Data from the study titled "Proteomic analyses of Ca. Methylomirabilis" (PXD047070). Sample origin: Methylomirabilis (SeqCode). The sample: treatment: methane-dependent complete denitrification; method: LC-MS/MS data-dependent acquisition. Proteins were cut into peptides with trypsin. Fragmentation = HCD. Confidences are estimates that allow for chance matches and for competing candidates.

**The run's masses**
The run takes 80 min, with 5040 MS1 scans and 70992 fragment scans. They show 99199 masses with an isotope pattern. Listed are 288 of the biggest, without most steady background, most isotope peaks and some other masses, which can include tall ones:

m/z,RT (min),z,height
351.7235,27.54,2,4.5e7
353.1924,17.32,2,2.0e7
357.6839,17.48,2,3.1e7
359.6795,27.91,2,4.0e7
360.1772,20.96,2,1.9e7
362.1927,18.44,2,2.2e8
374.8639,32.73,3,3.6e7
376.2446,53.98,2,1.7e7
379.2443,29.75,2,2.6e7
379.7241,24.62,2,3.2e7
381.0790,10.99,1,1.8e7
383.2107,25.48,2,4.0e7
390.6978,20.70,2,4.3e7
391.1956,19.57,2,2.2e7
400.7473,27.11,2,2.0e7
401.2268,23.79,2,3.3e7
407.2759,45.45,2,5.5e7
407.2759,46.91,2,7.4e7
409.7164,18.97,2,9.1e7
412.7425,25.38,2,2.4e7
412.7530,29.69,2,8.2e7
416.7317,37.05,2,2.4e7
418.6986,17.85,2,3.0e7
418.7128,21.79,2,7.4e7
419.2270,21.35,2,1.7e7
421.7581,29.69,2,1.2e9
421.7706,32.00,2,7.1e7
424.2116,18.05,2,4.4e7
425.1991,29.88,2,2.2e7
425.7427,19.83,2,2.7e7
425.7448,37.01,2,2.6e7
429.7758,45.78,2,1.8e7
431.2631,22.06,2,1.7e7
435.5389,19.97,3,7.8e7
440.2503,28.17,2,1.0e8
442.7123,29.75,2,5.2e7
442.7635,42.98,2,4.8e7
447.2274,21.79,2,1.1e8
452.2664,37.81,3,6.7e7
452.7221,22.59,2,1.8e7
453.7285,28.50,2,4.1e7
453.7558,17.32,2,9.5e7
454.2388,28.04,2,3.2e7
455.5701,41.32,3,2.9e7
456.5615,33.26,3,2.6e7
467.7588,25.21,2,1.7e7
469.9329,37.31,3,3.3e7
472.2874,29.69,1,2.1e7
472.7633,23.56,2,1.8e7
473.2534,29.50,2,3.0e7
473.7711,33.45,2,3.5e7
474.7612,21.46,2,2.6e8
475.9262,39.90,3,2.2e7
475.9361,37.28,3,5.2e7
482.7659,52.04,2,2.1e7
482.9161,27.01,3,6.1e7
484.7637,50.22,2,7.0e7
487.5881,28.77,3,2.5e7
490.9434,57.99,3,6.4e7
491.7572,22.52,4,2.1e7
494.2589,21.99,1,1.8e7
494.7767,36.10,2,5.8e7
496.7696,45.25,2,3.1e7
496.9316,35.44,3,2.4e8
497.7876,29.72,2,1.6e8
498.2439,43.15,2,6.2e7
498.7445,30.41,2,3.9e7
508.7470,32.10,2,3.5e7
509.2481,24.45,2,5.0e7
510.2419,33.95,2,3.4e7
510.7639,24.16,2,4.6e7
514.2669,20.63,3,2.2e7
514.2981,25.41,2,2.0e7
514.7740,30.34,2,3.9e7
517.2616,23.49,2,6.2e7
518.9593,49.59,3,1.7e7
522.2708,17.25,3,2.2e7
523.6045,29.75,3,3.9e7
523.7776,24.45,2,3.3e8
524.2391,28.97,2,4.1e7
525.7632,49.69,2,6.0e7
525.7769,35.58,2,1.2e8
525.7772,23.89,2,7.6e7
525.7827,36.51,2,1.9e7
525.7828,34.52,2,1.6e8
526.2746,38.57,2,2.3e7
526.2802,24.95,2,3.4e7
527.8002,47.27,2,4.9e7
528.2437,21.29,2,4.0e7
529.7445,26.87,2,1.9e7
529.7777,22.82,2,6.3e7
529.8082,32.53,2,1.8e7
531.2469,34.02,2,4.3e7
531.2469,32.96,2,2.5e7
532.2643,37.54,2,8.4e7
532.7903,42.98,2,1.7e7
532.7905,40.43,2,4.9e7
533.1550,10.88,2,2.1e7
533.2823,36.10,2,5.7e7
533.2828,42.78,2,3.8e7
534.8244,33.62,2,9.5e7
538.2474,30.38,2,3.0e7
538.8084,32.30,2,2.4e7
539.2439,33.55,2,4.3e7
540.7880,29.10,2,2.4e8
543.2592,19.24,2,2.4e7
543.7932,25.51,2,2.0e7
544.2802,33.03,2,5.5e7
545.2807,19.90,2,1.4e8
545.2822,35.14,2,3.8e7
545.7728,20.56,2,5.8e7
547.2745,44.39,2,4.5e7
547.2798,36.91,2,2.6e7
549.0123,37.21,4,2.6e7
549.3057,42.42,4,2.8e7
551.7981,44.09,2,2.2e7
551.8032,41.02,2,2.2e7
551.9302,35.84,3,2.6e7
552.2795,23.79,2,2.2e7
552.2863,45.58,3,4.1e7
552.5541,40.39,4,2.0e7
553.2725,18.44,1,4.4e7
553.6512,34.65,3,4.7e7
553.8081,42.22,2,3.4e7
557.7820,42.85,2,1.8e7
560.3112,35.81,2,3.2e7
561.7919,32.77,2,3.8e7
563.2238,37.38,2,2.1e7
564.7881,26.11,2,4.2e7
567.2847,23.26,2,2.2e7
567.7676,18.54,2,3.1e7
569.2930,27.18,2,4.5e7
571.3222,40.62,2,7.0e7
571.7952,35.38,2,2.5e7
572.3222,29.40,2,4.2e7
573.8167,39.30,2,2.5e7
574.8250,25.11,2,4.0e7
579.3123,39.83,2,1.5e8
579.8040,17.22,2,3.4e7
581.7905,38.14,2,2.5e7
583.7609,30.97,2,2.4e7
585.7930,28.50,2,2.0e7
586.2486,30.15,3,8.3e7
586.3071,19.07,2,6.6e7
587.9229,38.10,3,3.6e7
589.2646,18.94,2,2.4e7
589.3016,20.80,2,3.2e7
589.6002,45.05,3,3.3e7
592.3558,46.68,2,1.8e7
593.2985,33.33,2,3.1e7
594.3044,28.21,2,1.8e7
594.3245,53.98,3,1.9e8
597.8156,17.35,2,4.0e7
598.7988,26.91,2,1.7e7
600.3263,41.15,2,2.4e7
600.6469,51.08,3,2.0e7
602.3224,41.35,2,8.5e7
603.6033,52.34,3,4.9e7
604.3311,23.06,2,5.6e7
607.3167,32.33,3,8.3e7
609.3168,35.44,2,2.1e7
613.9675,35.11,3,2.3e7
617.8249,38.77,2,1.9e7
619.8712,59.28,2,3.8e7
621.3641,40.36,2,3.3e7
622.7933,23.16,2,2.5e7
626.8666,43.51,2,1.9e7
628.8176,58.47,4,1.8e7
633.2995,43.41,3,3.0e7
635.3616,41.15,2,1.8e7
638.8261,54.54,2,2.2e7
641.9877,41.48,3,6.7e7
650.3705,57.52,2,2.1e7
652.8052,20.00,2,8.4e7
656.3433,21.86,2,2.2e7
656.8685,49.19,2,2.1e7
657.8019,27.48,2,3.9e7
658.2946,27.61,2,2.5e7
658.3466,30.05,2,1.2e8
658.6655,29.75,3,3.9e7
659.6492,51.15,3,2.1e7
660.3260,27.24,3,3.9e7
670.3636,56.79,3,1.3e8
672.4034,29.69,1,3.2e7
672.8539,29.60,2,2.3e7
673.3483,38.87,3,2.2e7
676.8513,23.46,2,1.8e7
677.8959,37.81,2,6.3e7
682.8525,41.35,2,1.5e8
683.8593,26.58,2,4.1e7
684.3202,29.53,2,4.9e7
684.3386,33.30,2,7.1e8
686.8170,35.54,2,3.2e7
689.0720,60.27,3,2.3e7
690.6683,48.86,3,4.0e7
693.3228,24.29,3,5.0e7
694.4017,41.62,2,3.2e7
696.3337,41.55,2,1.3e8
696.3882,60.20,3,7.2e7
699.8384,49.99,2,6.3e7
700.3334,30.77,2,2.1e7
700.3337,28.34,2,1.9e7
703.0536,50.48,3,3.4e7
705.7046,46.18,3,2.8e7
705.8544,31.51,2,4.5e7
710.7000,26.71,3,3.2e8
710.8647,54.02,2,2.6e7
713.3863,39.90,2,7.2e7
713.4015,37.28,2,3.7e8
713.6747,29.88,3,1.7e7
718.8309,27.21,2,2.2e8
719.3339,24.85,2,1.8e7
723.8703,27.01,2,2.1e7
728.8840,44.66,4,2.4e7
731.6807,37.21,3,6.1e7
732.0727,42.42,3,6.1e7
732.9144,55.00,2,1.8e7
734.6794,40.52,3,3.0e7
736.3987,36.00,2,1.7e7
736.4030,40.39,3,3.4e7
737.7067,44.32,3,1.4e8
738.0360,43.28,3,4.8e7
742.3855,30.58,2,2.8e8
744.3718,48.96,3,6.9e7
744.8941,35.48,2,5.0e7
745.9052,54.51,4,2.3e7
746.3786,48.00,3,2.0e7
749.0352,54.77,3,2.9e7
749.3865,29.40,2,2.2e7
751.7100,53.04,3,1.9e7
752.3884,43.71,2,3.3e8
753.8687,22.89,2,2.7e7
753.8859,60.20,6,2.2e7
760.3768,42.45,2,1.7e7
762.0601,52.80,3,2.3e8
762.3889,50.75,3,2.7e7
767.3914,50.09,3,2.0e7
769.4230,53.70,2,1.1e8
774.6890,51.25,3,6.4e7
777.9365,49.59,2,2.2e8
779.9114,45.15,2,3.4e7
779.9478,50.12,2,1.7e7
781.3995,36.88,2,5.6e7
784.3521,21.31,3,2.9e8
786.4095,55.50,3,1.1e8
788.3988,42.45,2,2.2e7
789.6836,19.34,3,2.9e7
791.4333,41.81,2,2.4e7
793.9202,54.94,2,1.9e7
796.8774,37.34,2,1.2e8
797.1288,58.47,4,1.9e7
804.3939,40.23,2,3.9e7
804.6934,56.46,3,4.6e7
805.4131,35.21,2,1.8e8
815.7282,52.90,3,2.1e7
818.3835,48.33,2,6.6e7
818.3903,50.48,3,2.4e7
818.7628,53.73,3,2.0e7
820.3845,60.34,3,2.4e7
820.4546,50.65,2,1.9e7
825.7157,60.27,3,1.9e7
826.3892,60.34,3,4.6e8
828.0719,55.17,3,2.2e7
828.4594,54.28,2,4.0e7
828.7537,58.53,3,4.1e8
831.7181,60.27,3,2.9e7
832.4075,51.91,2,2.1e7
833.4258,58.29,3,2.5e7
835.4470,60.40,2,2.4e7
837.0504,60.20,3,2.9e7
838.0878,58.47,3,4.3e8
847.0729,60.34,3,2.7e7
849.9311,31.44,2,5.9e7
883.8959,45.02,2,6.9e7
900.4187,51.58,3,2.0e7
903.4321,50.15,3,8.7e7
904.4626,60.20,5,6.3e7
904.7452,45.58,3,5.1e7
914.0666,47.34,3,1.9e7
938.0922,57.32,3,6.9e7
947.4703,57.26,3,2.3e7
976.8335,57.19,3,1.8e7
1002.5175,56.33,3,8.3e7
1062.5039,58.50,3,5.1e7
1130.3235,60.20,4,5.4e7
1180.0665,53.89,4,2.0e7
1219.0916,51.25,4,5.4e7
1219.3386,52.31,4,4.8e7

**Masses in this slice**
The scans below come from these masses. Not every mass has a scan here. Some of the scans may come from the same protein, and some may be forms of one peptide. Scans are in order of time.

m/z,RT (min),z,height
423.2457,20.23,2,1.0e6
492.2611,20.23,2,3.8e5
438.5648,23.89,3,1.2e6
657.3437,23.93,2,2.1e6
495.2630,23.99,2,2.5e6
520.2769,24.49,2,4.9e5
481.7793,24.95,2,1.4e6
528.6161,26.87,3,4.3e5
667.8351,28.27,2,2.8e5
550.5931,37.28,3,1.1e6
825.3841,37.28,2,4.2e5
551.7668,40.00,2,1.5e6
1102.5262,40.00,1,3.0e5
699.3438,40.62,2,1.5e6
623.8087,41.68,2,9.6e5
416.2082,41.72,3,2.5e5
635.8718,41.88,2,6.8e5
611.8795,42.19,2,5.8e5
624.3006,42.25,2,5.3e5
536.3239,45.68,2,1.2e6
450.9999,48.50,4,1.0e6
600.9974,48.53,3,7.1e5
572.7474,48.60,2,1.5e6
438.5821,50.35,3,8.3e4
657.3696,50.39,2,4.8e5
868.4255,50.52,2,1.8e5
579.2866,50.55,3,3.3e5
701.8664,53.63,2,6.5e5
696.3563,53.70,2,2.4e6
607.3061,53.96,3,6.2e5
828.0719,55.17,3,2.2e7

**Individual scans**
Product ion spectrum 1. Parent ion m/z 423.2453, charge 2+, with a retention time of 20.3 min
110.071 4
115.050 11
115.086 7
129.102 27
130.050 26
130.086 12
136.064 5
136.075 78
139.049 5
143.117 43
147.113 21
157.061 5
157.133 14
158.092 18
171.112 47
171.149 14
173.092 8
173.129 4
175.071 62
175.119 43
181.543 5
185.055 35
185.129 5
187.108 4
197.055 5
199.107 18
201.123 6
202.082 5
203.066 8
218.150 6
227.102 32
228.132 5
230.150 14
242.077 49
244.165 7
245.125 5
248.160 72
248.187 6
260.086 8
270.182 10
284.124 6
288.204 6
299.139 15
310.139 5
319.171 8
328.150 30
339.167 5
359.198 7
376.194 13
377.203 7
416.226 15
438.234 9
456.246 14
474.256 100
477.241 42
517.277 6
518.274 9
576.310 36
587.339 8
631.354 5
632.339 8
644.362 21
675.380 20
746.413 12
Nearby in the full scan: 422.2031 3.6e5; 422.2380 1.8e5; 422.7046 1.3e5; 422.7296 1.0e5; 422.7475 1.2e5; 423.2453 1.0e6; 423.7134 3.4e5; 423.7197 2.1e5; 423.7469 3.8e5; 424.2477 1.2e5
What it could be:
1. VAVVTGGSR: firm, 99%
From: 3-oxoacyl-[acyl-carrier-protein] reductase (fabG, D5MFG4, Methylomirabilis oxygeniifera)
Identified fragments:
143.117,a2+
158.092,y1-NH3+
171.112,b2+
175.119,y1+
202.082,int. GGS
245.125,y2-NH3+
270.182,b3+
319.171,y3+
376.194,y4+
477.241,y5+
576.310,y6+
675.380,y7+
746.413,y8+

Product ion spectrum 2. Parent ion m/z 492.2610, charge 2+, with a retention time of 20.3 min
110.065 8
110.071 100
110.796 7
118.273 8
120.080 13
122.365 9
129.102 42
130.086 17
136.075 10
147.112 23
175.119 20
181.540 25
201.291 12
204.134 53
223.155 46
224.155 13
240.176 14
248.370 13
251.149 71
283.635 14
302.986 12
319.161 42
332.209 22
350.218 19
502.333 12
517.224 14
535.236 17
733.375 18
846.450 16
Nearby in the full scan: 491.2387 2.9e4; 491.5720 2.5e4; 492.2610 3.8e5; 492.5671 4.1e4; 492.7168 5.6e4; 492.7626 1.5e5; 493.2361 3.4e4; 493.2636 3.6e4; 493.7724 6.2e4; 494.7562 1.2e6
What it could be:
1. HLVVTDN[Deamidated]GK: firm, 99%
From: Inosine 5'-monophosphate dehydrogenase (MELA_01863, A0A564ZLP5, Candidatus Methylomirabilis)
Identified fragments:
110.071,immonium H
129.102,y1-H2O+
130.086,y1-NH3+
147.112,y1+
204.134,y2+
223.155,a2+
251.149,b2+
319.161,y3+
332.209,b3-H2O+
350.218,b3+
517.224,y5-H2O+
535.236,y5+
733.375,y7+
846.450,y8+

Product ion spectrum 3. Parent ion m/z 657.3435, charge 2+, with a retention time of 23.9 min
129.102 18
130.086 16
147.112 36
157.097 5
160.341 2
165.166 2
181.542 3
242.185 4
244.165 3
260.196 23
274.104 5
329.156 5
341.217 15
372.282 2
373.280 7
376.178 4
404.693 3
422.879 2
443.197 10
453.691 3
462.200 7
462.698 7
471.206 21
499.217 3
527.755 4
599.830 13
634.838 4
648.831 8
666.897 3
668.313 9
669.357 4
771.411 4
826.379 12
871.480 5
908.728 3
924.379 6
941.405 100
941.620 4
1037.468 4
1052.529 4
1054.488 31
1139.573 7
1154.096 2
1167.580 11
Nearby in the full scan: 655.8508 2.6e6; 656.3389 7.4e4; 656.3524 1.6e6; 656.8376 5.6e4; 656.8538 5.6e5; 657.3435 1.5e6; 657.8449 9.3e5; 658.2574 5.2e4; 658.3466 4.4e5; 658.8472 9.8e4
What it could be:
1. N[Deamidated]GRNPQTGDIIK: firm, 99%
From: DNA-binding protein HU-beta (NS1) (HU-1) (hupB, D5MJQ0, Methylomirabilis oxygeniifera)
Identified fragments:
129.102,y1-H2O+
130.086,y1-NH3+
147.112,y1+
242.185,y2-H2O+
260.196,y2+
274.104,int. TGD
329.156,b3+
373.280,y3+
376.178,b7-H2O++
443.197,b4+
462.200,b9-H2O++
462.698,b9-NH3++
471.206,b9++
499.217,int. PQTGD
599.830,y11++
648.831,prec-NH3++
668.313,b6+
826.379,b8+
871.480,y8+
924.379,b9-NH3+
941.405,b9+
1037.468,b10-NH3+
1054.488,b10+
1139.573,a11+
1167.580,b11+

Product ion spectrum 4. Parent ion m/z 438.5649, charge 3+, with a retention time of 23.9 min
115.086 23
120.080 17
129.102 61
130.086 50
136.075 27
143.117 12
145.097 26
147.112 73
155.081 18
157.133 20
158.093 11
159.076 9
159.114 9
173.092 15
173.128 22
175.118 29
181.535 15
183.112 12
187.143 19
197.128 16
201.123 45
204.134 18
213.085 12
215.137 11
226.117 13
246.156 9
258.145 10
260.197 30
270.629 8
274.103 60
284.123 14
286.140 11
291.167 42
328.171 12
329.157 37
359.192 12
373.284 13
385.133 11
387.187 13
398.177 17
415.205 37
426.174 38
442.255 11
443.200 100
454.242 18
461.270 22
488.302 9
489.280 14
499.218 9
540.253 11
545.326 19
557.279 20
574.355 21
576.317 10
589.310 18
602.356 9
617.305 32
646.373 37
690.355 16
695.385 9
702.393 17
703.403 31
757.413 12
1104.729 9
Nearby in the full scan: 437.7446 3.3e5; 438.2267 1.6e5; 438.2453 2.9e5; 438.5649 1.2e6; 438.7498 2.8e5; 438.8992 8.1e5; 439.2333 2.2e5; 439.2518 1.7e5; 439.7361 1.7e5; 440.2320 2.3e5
Same neutral mass as scan 3, at another charge and at about the same time. Recurring here: that scan's b3+, b4+, y1+, y2+ and y3+.
What it could be:
1. N[Deamidated]GRNPQTGDIIK: fair, 70%
2. NGRN[Deamidated]PQTGDIIK: speculative, 25%
From: DNA-binding protein HU-beta (NS1) (HU-1) (hupB, D5MJQ0, Methylomirabilis oxygeniifera)
Identified fragments (best match):
129.102,y1-H2O+
130.086,y1-NH3+
147.112,y1+
187.143,y3++
260.197,y2+
270.629,b5++
274.103,int. TGD
286.140,int. GDI
328.171,int. GRN
329.157,b3+
373.284,y3+
387.187,int. TGDI
415.205,a4+
426.174,b4-NH3+
443.200,b4+
488.302,y4+
540.253,b5+
545.326,y5+
646.373,y6+
757.413,y7-NH3+

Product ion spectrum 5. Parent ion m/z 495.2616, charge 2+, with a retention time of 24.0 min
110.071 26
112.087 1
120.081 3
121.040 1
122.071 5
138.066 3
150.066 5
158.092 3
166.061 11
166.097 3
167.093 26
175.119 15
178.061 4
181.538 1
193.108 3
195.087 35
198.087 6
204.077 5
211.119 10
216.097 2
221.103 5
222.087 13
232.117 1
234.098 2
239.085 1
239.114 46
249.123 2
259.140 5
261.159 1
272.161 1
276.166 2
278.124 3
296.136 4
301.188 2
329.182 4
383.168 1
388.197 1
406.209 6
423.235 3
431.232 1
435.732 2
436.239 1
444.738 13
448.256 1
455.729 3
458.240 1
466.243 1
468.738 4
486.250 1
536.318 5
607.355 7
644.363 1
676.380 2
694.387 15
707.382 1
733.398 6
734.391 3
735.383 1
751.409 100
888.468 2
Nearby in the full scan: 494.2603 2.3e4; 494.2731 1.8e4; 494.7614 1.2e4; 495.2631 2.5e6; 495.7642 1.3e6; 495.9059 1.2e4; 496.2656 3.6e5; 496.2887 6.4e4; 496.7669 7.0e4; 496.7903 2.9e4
What it could be:
1. THGSALFTR: firm, 99%
From: Polyribonucleotide nucleotidyltransferase (pnp, D5MKK9, Methylomirabilis oxygeniifera)
Identified fragments:
110.071,immonium H
112.087,immonium R-NH3
120.081,immonium F
158.092,y1-NH3+
167.093,int. HG-CO
175.119,y1+
195.087,int. HG
198.087,int. GSA-H2O
211.119,a2+
216.097,int. GSA
221.103,b2-H2O+
239.114,b2+
249.123,int. FT
259.140,y2-NH3+
261.159,int. LF
272.161,int. SAL
276.166,y2+
278.124,b3-H2O+
296.136,b3+
329.182,int. GSAL
383.168,b4+
406.209,y3-NH3+
423.235,y3+
435.732,y8-H2O++
444.738,y8++
536.318,y4+
607.355,y5+
676.380,y6-H2O+
694.387,y6+
733.398,y7-H2O+
751.409,y7+
888.468,y8+

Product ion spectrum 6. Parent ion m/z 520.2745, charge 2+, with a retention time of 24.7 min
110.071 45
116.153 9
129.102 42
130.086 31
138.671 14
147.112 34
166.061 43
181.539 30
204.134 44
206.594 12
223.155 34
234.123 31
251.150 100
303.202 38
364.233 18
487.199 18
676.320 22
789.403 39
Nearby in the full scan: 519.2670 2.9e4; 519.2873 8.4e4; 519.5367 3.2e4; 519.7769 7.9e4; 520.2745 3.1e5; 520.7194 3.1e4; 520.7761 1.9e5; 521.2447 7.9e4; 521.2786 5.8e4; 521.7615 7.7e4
What it could be:
1. LHLEEDVGK: firm, 98%
From: Aspartyl/glutamyl-tRNA(Asn/Gln) amidotransferase subunit B (gatB, D5MLK4, Methylomirabilis oxygeniifera)
Identified fragments:
110.071,immonium H
129.102,y1-H2O+
130.086,y1-NH3+
147.112,y1+
204.134,y2+
223.155,a2+
251.150,b2+
303.202,y3+
364.233,b3+
676.320,y6+
789.403,y7+

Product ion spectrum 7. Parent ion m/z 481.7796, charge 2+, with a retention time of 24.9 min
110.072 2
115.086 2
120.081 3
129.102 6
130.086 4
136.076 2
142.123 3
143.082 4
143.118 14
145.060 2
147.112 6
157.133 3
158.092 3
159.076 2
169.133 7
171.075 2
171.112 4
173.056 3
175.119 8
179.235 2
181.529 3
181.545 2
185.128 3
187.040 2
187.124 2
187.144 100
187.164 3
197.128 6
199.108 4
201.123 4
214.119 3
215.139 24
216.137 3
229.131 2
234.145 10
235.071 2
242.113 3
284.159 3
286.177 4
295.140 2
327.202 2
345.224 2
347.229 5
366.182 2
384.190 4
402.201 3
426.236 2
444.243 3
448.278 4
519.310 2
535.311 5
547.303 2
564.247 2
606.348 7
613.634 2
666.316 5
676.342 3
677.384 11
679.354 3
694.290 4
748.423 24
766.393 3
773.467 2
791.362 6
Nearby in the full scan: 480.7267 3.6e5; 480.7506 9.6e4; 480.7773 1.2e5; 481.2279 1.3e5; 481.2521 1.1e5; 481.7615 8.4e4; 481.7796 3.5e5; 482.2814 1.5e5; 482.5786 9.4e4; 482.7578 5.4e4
What it could be:
1. TLAAASTLSK: firm, 99%
From: Large ribosomal subunit protein uL18 (rplR, A0A564ZHM2, Candidatus Methylomirabilis)
Identified fragments:
115.086,int. AA-CO
129.102,y1-H2O+
130.086,y1-NH3+
143.082,int. AA
147.112,y1+
157.133,int. LA-CO
159.076,int. AS
185.128,int. LA
187.144,a2+
197.128,b2-H2O+
201.123,int. LS
214.119,int. AAA
215.139,b2+
216.137,y2-H2O+
234.145,y2+
286.177,b3+
327.202,int. LAAA
347.229,y3+
448.278,y4+
535.311,y5+
606.348,y6+
677.384,y7+
748.423,y8+

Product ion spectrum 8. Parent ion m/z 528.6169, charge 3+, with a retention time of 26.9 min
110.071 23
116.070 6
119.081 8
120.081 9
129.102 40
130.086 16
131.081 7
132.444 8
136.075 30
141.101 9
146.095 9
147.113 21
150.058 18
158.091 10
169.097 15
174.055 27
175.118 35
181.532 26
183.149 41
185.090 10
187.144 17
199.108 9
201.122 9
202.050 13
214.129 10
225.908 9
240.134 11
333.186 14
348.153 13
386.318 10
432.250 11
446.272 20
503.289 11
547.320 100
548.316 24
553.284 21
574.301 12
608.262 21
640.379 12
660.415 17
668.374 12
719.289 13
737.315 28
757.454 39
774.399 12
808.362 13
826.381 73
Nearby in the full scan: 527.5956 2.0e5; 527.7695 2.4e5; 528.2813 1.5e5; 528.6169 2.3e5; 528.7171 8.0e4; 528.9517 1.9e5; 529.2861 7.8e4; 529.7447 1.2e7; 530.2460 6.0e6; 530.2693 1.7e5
What it could be:
1. GRNPQTGDPITISAR at M+1: firm, 99%
From: Integration host factor subunit alpha (hup, D5MFB3, Methylomirabilis oxygeniifera)
Identified fragments:
158.091,y1-NH3+
175.118,y1+
214.129,b2+
333.186,y3+
446.272,y4+
547.320,y5+
553.284,b5+
660.415,y6+
757.454,y7+
808.362,b8-H2O+
826.381,b8+

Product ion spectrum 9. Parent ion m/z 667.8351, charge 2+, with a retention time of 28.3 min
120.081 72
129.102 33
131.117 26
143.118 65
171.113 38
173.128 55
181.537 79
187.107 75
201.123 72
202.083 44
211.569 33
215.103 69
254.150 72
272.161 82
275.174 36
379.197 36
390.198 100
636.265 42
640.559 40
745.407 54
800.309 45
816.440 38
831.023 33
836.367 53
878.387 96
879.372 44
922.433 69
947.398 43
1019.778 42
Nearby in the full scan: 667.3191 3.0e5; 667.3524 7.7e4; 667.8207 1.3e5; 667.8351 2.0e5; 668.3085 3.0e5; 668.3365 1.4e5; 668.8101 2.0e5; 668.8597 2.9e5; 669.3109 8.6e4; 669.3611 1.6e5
What it could be:
1. LGAEM[Oxidation]AEELLNK at M+1: fair, 70%
From: Alanine--tRNA ligase (alaS, D5MF60, Methylomirabilis oxygeniifera), if the peptide is right
Identified fragments:
129.102,y1-H2O+
143.118,a2+
171.113,b2+
745.407,y6+
816.440,y7+

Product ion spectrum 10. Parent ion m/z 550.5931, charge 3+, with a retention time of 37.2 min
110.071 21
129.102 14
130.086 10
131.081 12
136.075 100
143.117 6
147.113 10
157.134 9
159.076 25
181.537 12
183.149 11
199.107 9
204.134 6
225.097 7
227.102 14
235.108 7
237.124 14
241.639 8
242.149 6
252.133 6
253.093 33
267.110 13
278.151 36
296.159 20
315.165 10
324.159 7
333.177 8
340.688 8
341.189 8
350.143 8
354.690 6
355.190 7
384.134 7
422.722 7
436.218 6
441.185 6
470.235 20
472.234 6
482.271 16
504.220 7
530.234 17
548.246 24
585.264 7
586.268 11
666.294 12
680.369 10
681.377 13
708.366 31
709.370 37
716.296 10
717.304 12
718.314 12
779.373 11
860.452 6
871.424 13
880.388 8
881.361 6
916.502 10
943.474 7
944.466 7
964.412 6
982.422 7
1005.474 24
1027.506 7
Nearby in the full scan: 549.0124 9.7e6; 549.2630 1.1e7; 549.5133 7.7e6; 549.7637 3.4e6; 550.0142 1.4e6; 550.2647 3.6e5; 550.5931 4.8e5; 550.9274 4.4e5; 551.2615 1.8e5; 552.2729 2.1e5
What it could be:
1. HDPPTPPELGMAEMK: firm, 99%
From: Nitrite reductase (MELA_00586, A0A564ZFX2, Candidatus Methylomirabilis)
Identified fragments:
110.071,immonium H
129.102,y1-H2O+
130.086,y1-NH3+
147.113,y1+
225.097,a2+
253.093,b2+
278.151,y2+
296.159,int. PPT
350.143,b3+
530.234,b5-H2O+
548.246,b5+
666.294,y6+
779.373,y7+
1005.474,y9+

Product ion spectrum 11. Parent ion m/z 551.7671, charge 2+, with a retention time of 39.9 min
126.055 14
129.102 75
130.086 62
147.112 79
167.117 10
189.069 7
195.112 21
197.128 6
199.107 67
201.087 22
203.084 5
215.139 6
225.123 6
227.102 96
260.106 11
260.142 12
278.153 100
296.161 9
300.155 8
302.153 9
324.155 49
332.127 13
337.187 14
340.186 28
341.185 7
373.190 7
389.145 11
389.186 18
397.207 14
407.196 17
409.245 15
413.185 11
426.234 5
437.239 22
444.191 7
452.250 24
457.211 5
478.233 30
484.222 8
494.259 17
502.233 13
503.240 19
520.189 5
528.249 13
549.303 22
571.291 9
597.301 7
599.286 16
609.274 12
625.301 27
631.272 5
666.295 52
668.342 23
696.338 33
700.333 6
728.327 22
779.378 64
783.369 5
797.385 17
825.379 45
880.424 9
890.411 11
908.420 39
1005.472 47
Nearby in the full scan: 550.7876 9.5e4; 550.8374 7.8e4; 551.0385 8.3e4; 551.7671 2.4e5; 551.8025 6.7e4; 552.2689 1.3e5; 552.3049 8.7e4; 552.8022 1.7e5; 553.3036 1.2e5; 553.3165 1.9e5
Against scan 10, the neutral mass is about 547.24 Da lighter. Recurring here: that scan's y1+, y2+, y6+, y7+ and y9+.
What it could be:
1. PPELGMAEMK: firm, 99%
From: Nitrite reductase (MELA_00586, A0A564ZFX2, Candidatus Methylomirabilis)
Identified fragments:
129.102,y1-H2O+
130.086,y1-NH3+
147.112,y1+
167.117,a2+
189.069,int. GM
195.112,b2+
199.107,int. PE-CO
201.087,int. AE
203.084,int. MA
227.102,int. PE
260.106,int. GMA
260.142,y2-H2O+
278.153,y2+
296.161,a3+
300.155,int. ELG
302.153,int. LGM
324.155,b3+
332.127,int. MAE
340.186,int. PEL
373.190,int. LGMA
389.186,y3-H2O+
397.207,int. PELG
407.196,y3+
409.245,a4+
437.239,b4+
478.233,y4+
494.259,b5+
503.240,y9++
528.249,int. PELGM
599.286,int. PELGMA
609.274,y5+
625.301,b6+
666.295,y6+
668.342,a7+
696.338,b7+
779.378,y7+
797.385,a8+
825.379,b8+
890.411,y8-H2O+
908.420,y8+
1005.472,y9+

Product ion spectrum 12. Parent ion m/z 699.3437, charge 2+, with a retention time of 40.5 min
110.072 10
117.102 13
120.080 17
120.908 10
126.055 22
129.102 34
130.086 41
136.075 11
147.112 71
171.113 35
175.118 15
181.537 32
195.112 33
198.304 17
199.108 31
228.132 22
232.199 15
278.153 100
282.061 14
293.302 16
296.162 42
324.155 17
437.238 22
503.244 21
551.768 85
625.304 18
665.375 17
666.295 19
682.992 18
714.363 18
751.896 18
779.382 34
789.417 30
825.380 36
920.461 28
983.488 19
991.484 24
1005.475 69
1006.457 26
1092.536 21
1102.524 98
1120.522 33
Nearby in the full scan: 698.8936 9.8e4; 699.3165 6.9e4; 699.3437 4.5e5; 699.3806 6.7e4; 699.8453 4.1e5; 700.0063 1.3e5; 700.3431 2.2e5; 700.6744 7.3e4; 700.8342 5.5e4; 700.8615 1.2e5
Relative to scan 10, this peptide measures about 252.08 Da lighter. Recurring here: scan 10's y1+, y2+, y6+, y7+ and y9+. Moved by the same mass: that scan's b5+ to 296.162 (b3+ here).
What it could be:
1. PPTPPELGMAEMK: firm, 99%
From: Nitrite reductase (MELA_00586, A0A564ZFX2, Candidatus Methylomirabilis)
Identified fragments:
129.102,y1-H2O+
130.086,y1-NH3+
147.112,y1+
171.113,int. LG
195.112,b2+
199.108,int. PT
278.153,y2+
296.162,b3+
324.155,int. PPE
437.238,int. PPEL
503.244,y9++
551.768,y10++
625.304,int. PPELGM
666.295,y6+
779.382,y7+
789.417,b8+
920.461,b9+
991.484,b10+
1005.475,y9+
1092.536,a11+
1102.524,y10+
1120.522,b11+

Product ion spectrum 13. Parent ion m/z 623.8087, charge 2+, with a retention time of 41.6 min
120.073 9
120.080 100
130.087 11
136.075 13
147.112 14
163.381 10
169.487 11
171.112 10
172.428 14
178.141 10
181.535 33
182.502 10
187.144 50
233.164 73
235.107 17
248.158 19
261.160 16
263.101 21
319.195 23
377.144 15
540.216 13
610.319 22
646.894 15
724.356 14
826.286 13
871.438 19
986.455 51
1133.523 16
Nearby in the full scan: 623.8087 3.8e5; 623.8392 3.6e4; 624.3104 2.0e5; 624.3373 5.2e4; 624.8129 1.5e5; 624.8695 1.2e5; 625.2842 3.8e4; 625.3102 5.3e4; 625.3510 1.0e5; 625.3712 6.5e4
What it could be:
1. IFDFNYQATK: firm, 99%
From: 5,6,7,8-tetrahydromethanopterin hydro-lyase (MELA_02741, A0A564ZLY3, Candidatus Methylomirabilis)
Identified fragments:
120.080,immonium F
130.087,y1-NH3+
136.075,immonium Y
147.112,y1+
233.164,a2+
235.107,int. FD-CO
248.158,y2+
261.160,b2+
263.101,int. FD
319.195,y3+
377.144,int. DFN
610.319,y5+
724.356,y6+
871.438,y7+
986.455,y8+
1133.523,y9+

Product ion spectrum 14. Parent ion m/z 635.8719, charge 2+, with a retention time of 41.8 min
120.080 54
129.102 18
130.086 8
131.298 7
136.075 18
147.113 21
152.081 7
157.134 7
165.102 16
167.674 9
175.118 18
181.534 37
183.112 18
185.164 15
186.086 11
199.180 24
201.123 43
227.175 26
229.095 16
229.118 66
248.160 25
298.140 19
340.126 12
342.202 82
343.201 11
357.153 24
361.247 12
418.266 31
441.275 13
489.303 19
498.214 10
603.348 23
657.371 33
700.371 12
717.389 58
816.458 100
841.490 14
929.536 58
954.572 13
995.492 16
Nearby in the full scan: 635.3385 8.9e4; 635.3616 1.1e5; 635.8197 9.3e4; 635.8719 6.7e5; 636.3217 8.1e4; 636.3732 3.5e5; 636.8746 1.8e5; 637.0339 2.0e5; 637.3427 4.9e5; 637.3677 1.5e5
What it could be:
1. LDILVNNAGITK: firm, 99%
From: 3-oxoacyl-[acyl-carrier-protein] reductase (fabG, D5MFG4, Methylomirabilis oxygeniifera)
Identified fragments:
129.102,y1-H2O+
130.086,y1-NH3+
147.113,y1+
186.086,int. NA
199.180,int. IL-CO
201.123,a2+
227.175,int. IL
229.095,int. NN
229.118,b2+
248.160,y2+
342.202,b3+
357.153,int. NNAG
361.247,y3+
418.266,y4+
489.303,y5+
603.348,y6+
717.389,y7+
816.458,y8+
929.536,y9+

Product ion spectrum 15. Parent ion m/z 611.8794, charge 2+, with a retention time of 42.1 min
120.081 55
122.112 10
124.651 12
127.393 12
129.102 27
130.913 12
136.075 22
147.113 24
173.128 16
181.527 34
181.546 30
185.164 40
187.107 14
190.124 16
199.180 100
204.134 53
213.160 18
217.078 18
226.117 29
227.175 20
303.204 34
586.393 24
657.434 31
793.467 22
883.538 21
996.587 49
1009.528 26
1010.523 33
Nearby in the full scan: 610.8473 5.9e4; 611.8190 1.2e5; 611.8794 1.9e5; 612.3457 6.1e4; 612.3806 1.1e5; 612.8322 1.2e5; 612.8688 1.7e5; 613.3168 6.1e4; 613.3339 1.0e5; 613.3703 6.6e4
What it could be:
1. LLGGPQAGLIVGK: firm, 99%
From: L-seryl-tRNA(Sec) selenium transferase (selA, D5MEN6, Methylomirabilis oxygeniifera)
Identified fragments:
129.102,y1-H2O+
147.113,y1+
185.164,int. IV-CO
187.107,y2-NH3+
199.180,a2+
204.134,y2+
213.160,int. IV
226.117,int. PQ
227.175,b2+
303.204,y3+
586.393,y6+
657.434,y7+
996.587,y11+

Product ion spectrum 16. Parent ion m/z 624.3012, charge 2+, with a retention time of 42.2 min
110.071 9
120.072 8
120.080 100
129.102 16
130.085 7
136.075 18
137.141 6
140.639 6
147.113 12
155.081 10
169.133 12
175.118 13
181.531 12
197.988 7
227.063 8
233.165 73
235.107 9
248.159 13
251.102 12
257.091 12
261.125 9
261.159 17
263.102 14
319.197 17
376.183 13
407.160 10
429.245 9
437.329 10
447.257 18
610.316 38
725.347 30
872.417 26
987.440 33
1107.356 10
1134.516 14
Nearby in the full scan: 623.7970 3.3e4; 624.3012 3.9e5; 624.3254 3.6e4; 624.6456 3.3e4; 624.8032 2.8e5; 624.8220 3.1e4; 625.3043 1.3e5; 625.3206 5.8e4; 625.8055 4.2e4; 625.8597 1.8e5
Against scan 13, the neutral mass is about 0.98 Da heavier. Recurring here: scan 13's b2+, y1+, y2+, y3+ and y5+. Moved by the same mass: that scan's y6+ to 725.347, y7+ to 872.417, y8+ to 987.440, y9+ to 1134.516.
What it could be:
1. IFDFN[Deamidated]YQATK: firm, 99%
From: 5,6,7,8-tetrahydromethanopterin hydro-lyase (MELA_02741, A0A564ZLY3, Candidatus Methylomirabilis)
Identified fragments:
120.080,immonium F
129.102,y1-H2O+
130.085,y1-NH3+
136.075,immonium Y
147.113,y1+
233.165,a2+
235.107,int. FD-CO
248.159,y2+
261.159,b2+
263.102,int. FD
319.197,y3+
376.183,b3+
429.245,y4-H2O+
447.257,y4+
610.316,y5+
725.347,y6+
872.417,y7+
987.440,y8+
1134.516,y9+

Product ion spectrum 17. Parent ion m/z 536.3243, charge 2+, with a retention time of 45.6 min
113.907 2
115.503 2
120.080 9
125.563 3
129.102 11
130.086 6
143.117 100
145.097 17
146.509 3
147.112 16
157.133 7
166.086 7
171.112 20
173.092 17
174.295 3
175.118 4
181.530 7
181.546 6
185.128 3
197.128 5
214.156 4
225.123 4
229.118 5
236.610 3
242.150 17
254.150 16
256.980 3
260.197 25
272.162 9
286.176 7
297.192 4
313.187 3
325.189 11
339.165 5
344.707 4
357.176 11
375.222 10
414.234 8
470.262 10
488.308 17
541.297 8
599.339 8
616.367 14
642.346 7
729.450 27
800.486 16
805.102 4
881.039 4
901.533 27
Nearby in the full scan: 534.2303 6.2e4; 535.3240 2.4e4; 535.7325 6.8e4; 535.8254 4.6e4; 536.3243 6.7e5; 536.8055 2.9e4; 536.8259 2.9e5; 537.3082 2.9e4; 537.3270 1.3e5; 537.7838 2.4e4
What it could be:
1. GITALQLDIK: firm, 99%
From: Polyribonucleotide nucleotidyltransferase (pnp, D5MKK9, Methylomirabilis oxygeniifera)
Identified fragments:
129.102,y1-H2O+
130.086,y1-NH3+
143.117,a2+
145.097,int. TA-CO
147.112,y1+
157.133,int. AL-CO
171.112,b2+
173.092,int. TA
185.128,int. AL
214.156,int. LQ-CO
229.118,int. LD
242.150,int. LQ
254.150,b3-H2O+
260.197,y2+
272.162,b3+
286.176,int. ITA
313.187,int. ALQ
325.189,b4-H2O+
357.176,int. QLD
375.222,y3+
414.234,int. TALQ
470.262,int. LQLD
488.308,y4+
599.339,y5-NH3+
616.367,y5+
729.450,y6+
800.486,y7+
901.533,y8+

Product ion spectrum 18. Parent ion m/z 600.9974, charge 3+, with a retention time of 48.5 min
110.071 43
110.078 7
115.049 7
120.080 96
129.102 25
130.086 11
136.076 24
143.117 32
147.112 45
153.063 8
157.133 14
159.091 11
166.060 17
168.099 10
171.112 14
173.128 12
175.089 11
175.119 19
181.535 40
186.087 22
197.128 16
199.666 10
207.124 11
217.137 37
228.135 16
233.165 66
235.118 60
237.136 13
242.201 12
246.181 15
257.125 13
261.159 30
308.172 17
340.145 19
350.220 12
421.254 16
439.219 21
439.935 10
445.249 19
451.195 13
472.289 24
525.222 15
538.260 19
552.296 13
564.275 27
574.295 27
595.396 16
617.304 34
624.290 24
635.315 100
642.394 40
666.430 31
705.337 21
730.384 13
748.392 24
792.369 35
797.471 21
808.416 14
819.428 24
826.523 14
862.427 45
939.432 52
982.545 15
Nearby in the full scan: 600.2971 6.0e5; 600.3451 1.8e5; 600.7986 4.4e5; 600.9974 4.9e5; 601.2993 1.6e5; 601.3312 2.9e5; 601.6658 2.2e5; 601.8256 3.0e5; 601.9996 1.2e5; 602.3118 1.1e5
What it could be:
1. PHTDLAIANAMAHVIVK: firm, 99%
From: Nitrate reductase (napA, D5MIV2, Methylomirabilis oxygeniifera)
Identified fragments:
110.071,immonium H
129.102,y1-H2O+
130.086,y1-NH3+
147.112,y1+
207.124,a2+
235.118,b2+
246.181,y2+
257.125,int. ANA
308.172,a3+
340.145,int. MAH
350.220,int. HVI
421.254,int. AHVI
451.195,b4+
564.275,b5+
595.396,y5+
617.304,b6-H2O+
635.315,b6+
666.430,y6+
730.384,b7-H2O+
748.392,b7+
797.471,y7+
819.428,b8+
982.545,y9+

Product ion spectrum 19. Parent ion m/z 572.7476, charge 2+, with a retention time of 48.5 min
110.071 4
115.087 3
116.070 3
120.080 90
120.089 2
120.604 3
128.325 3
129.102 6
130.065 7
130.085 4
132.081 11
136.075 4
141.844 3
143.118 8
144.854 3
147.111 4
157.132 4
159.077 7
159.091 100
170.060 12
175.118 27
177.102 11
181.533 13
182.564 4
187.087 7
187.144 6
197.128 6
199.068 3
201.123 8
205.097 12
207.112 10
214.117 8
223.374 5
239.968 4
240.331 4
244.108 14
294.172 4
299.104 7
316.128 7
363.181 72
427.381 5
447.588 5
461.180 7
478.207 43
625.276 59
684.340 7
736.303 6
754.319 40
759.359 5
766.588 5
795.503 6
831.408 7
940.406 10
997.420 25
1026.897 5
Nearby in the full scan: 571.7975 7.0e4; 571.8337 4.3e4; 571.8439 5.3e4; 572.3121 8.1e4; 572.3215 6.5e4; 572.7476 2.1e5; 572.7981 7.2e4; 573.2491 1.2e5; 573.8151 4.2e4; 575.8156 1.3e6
What it could be:
1. FGWEFN[Deamidated]GMR: firm, 99%
From: superoxide dismutase (MELA_02229, A0A564ZL02, Candidatus Methylomirabilis)
Identified fragments:
120.080,immonium F
159.091,immonium W
175.118,y1+
177.102,a2+
187.087,b2-H2O+
205.097,b2+
244.108,int. GW
316.128,int. WE
363.181,y3+
461.180,y4-NH3+
478.207,y4+
625.276,y5+
736.303,y6-H2O+
754.319,y6+
940.406,y7+
997.420,y8+

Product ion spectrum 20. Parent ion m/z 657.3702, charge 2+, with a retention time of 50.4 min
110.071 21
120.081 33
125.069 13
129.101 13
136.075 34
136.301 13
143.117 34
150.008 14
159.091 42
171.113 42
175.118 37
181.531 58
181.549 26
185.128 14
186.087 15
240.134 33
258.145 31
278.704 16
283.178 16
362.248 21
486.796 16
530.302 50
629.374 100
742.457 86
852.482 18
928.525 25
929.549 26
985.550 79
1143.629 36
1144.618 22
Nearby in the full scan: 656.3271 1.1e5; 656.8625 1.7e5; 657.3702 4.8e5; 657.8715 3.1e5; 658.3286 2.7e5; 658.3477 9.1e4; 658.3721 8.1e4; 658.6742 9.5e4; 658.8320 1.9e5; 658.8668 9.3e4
What it could be:
1. VASAGWIVANLGR: firm, 99%
From: Thiosulfate sulfurtransferase (rhdA, A0A564ZLT5, Candidatus Methylomirabilis)
Identified fragments:
143.117,a2+
159.091,immonium W
171.113,b2+
175.118,y1+
186.087,int. AN
240.134,b3-H2O+
258.145,b3+
530.302,y5+
629.374,y6+
742.457,y7+
928.525,y8+
985.550,y9+
1143.629,y11+

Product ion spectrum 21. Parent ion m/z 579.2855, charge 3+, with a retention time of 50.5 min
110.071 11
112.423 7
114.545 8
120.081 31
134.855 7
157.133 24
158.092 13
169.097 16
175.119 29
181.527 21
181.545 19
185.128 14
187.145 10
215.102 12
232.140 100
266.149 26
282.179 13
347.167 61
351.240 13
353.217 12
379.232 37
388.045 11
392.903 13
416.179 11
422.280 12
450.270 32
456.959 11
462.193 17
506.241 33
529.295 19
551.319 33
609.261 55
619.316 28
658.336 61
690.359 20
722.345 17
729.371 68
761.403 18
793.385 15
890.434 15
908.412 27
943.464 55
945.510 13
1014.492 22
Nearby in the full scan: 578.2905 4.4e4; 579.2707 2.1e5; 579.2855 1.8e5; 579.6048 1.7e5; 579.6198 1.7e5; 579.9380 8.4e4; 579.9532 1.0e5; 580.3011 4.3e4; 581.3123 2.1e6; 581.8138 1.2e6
What it could be:
1. RMLQEAVDALFDN[Deamidated]GR: firm, 99%
From: DNA-directed RNA polymerase subunit beta' (rpoC, D5MK26, Methylomirabilis oxygeniifera)
Identified fragments:
120.081,immonium F
157.133,int. AL-CO
158.092,y1-NH3+
175.119,y1+
185.128,int. AL
215.102,int. VD
232.140,y2+
347.167,y3+
462.193,y4+
529.295,b4+
609.261,y5+
658.336,b5+
722.345,y6+
729.371,b6+
793.385,y7+
908.412,y8+
943.464,b8+
1014.492,b9+

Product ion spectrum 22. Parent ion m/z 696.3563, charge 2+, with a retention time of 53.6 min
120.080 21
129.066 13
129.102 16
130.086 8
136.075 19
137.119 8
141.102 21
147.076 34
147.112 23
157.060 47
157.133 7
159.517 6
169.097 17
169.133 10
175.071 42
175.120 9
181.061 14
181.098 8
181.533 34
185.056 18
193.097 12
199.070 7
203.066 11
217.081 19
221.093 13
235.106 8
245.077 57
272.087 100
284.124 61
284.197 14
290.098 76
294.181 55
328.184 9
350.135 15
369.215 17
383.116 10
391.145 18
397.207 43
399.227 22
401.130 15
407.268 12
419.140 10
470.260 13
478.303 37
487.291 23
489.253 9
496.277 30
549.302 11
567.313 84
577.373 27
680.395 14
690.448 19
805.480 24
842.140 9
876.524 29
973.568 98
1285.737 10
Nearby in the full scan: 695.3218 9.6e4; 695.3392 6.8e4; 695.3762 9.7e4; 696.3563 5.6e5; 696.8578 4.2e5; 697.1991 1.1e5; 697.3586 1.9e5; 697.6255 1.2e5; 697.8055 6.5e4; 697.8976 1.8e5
What it could be:
1. SSDEPADIVAIFK: firm, 99%
From: Nitrate reductase (napA, D5MIV2, Methylomirabilis oxygeniifera)
Identified fragments:
120.080,immonium F
129.102,y1-H2O+
130.086,y1-NH3+
141.102,int. PA-CO
147.076,a2+
147.112,y1+
157.060,b2-H2O+
169.097,int. PA
175.071,b2+
185.056,int. SD-H2O
203.066,int. SD
217.081,int. DE-CO
245.077,int. DE
272.087,b3-H2O+
284.124,int. PAD
284.197,int. IVA
290.098,b3+
294.181,y2+
328.184,int. DIV
391.145,a4+
397.207,int. PADI
399.227,int. ADIV
401.130,b4-H2O+
407.268,y3+
419.140,b4+
478.303,y4+
487.291,y9++
496.277,int. PADIV
567.313,int. PADIVA
577.373,y5+
690.448,y6+
805.480,y7+
876.524,y8+
973.568,y9+

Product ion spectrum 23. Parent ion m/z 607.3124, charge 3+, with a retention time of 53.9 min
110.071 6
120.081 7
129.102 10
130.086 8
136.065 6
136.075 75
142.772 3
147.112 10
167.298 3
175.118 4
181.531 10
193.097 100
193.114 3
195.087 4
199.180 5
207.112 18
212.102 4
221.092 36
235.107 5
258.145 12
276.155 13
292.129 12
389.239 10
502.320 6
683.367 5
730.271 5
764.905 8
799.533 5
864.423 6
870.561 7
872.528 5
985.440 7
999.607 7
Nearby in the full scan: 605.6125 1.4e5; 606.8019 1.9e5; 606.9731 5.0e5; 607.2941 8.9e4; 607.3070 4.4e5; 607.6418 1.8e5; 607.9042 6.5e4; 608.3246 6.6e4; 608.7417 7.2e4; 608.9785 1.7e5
What it could be:
1. GYAYGN[Deamidated]GHEAIALLLEK: good, 90%
From: Phosphocholine transferase AnkX (ankX_1, A0A564ZLD8, Candidatus Methylomirabilis)
Identified fragments:
110.071,immonium H
129.102,y1-H2O+
130.086,y1-NH3+
136.075,immonium Y
147.112,y1+
193.097,a2+
195.087,int. GH
207.112,int. YA-CO
221.092,b2+
235.107,int. YA
258.145,y2-H2O+
276.155,y2+
292.129,b3+
389.239,y3+
502.320,y4+
683.367,y13++
764.905,y14++
799.533,y7+
870.561,y8+
999.607,y9+

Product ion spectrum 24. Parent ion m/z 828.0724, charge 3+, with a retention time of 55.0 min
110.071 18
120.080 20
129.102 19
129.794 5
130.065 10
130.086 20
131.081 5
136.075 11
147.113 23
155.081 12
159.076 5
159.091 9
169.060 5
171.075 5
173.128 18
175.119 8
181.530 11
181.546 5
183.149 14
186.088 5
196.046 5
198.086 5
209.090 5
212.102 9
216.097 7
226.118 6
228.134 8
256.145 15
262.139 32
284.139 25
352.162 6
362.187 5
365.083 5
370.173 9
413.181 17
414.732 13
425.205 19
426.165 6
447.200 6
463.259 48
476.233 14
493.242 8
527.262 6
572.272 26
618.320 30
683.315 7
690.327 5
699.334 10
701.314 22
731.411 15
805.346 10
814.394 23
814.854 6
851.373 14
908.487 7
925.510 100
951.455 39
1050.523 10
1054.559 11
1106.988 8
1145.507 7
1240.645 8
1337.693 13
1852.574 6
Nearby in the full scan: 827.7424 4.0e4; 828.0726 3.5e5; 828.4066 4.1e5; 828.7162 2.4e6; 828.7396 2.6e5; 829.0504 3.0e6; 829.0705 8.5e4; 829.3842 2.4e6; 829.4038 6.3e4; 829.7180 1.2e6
What it could be:
1. STEGPNIGQNFPWEPPIGSVAER: good, 90%
From: Universal stress protein family protein (MELA_01465, A0A564ZIC9, Candidatus Methylomirabilis)
Identified fragments:
120.080,immonium F
159.091,immonium W
171.075,b2-H2O+
175.119,y1+
413.181,int. PWE
414.732,y8++
447.200,int. GQNF
463.259,y9++
618.320,y6+
699.334,b7+
731.411,y7+
908.487,y9-NH3+
925.510,y9+
1054.559,y10+
1145.507,b11+
1240.645,y11+
1337.693,y12+

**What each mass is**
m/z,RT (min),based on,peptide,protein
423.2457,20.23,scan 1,VAVVTGGSR,fabG
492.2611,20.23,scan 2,HLVVTDN[Deamidated]GK,Inosine 5'-monophosphate dehydrogenase (A0A564ZLP5)
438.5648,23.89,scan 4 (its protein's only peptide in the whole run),N[Deamidated]GRNPQTGDIIK (site uncertain),hupB (rests on one peptide)
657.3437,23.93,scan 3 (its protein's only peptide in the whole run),N[Deamidated]GRNPQTGDIIK,hupB (rests on one peptide)
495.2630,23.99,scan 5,THGSALFTR,pnp
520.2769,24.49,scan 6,LHLEEDVGK,gatB
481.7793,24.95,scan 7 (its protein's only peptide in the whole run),TLAAASTLSK,rplR (rests on one peptide)
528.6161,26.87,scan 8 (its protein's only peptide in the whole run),GRNPQTGDPITISAR at M+1,hup (rests on one peptide)
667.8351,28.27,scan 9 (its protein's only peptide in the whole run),LGAEM[Oxidation]AEELLNK at M+1 (uncertain),"alaS, if the peptide is right (rests on one peptide)"
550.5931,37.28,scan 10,HDPPTPPELGMAEMK,Nitrite reductase (A0A564ZFX2)
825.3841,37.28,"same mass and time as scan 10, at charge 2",HDPPTPPELGMAEMK,Nitrite reductase (A0A564ZFX2)
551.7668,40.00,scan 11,PPELGMAEMK,Nitrite reductase (A0A564ZFX2)
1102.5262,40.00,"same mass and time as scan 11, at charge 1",PPELGMAEMK,Nitrite reductase (A0A564ZFX2)
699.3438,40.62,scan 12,PPTPPELGMAEMK,Nitrite reductase (A0A564ZFX2)
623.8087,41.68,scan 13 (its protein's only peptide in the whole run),IFDFNYQATK,"5,6,7,8-tetrahydromethanopterin hydro-lyase (A0A564ZLY3) (rests on one peptide)"
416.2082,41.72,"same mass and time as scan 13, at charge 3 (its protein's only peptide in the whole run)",IFDFNYQATK,"5,6,7,8-tetrahydromethanopterin hydro-lyase (A0A564ZLY3) (rests on one peptide)"
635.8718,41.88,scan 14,LDILVNNAGITK,fabG
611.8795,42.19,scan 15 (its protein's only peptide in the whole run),LLGGPQAGLIVGK,selA (rests on one peptide)
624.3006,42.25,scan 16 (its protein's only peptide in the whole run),IFDFN[Deamidated]YQATK,"5,6,7,8-tetrahydromethanopterin hydro-lyase (A0A564ZLY3) (rests on one peptide)"
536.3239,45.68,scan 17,GITALQLDIK,pnp
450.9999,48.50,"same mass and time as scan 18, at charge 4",PHTDLAIANAMAHVIVK,napA
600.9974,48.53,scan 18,PHTDLAIANAMAHVIVK,napA
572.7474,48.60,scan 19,FGWEFN[Deamidated]GMR,superoxide dismutase (A0A564ZL02)
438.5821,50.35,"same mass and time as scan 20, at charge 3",VASAGWIVANLGR,rhdA
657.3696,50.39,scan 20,VASAGWIVANLGR,rhdA
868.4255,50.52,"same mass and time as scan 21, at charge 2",RMLQEAVDALFDN[Deamidated]GR,rpoC
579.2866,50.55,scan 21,RMLQEAVDALFDN[Deamidated]GR,rpoC
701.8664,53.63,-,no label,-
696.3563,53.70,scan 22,SSDEPADIVAIFK,napA
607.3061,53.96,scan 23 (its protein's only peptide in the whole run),GYAYGN[Deamidated]GHEAIALLLEK,Phosphocholine transferase AnkX (A0A564ZLD8) (rests on one peptide)
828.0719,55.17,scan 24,STEGPNIGQNFPWEPPIGSVAER,Universal stress protein family protein (A0A564ZIC9)

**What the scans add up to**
- Scans 1 and 14: 2 peptides of 3-oxoacyl-[acyl-carrier-protein] reductase (fabG, D5MFG4, Methylomirabilis oxygeniifera). These scans cover residues 13-21 and 89-100 of its 252 residues.
- Scans 5 and 17: 2 peptides of Polyribonucleotide nucleotidyltransferase (pnp, D5MKK9, Methylomirabilis oxygeniifera). These scans cover residues 334-342 and 498-507 of its 695 residues.
- Scans 10, 11 and 12: 3 peptides of Nitrite reductase (MELA_00586, A0A564ZFX2, Candidatus Methylomirabilis). These scans cover residues 115-129 of its 544 residues.
- Scans 18 and 22: 2 peptides of Nitrate reductase (napA, D5MIV2, Methylomirabilis oxygeniifera). These scans cover residues 244-273 of its 788 residues.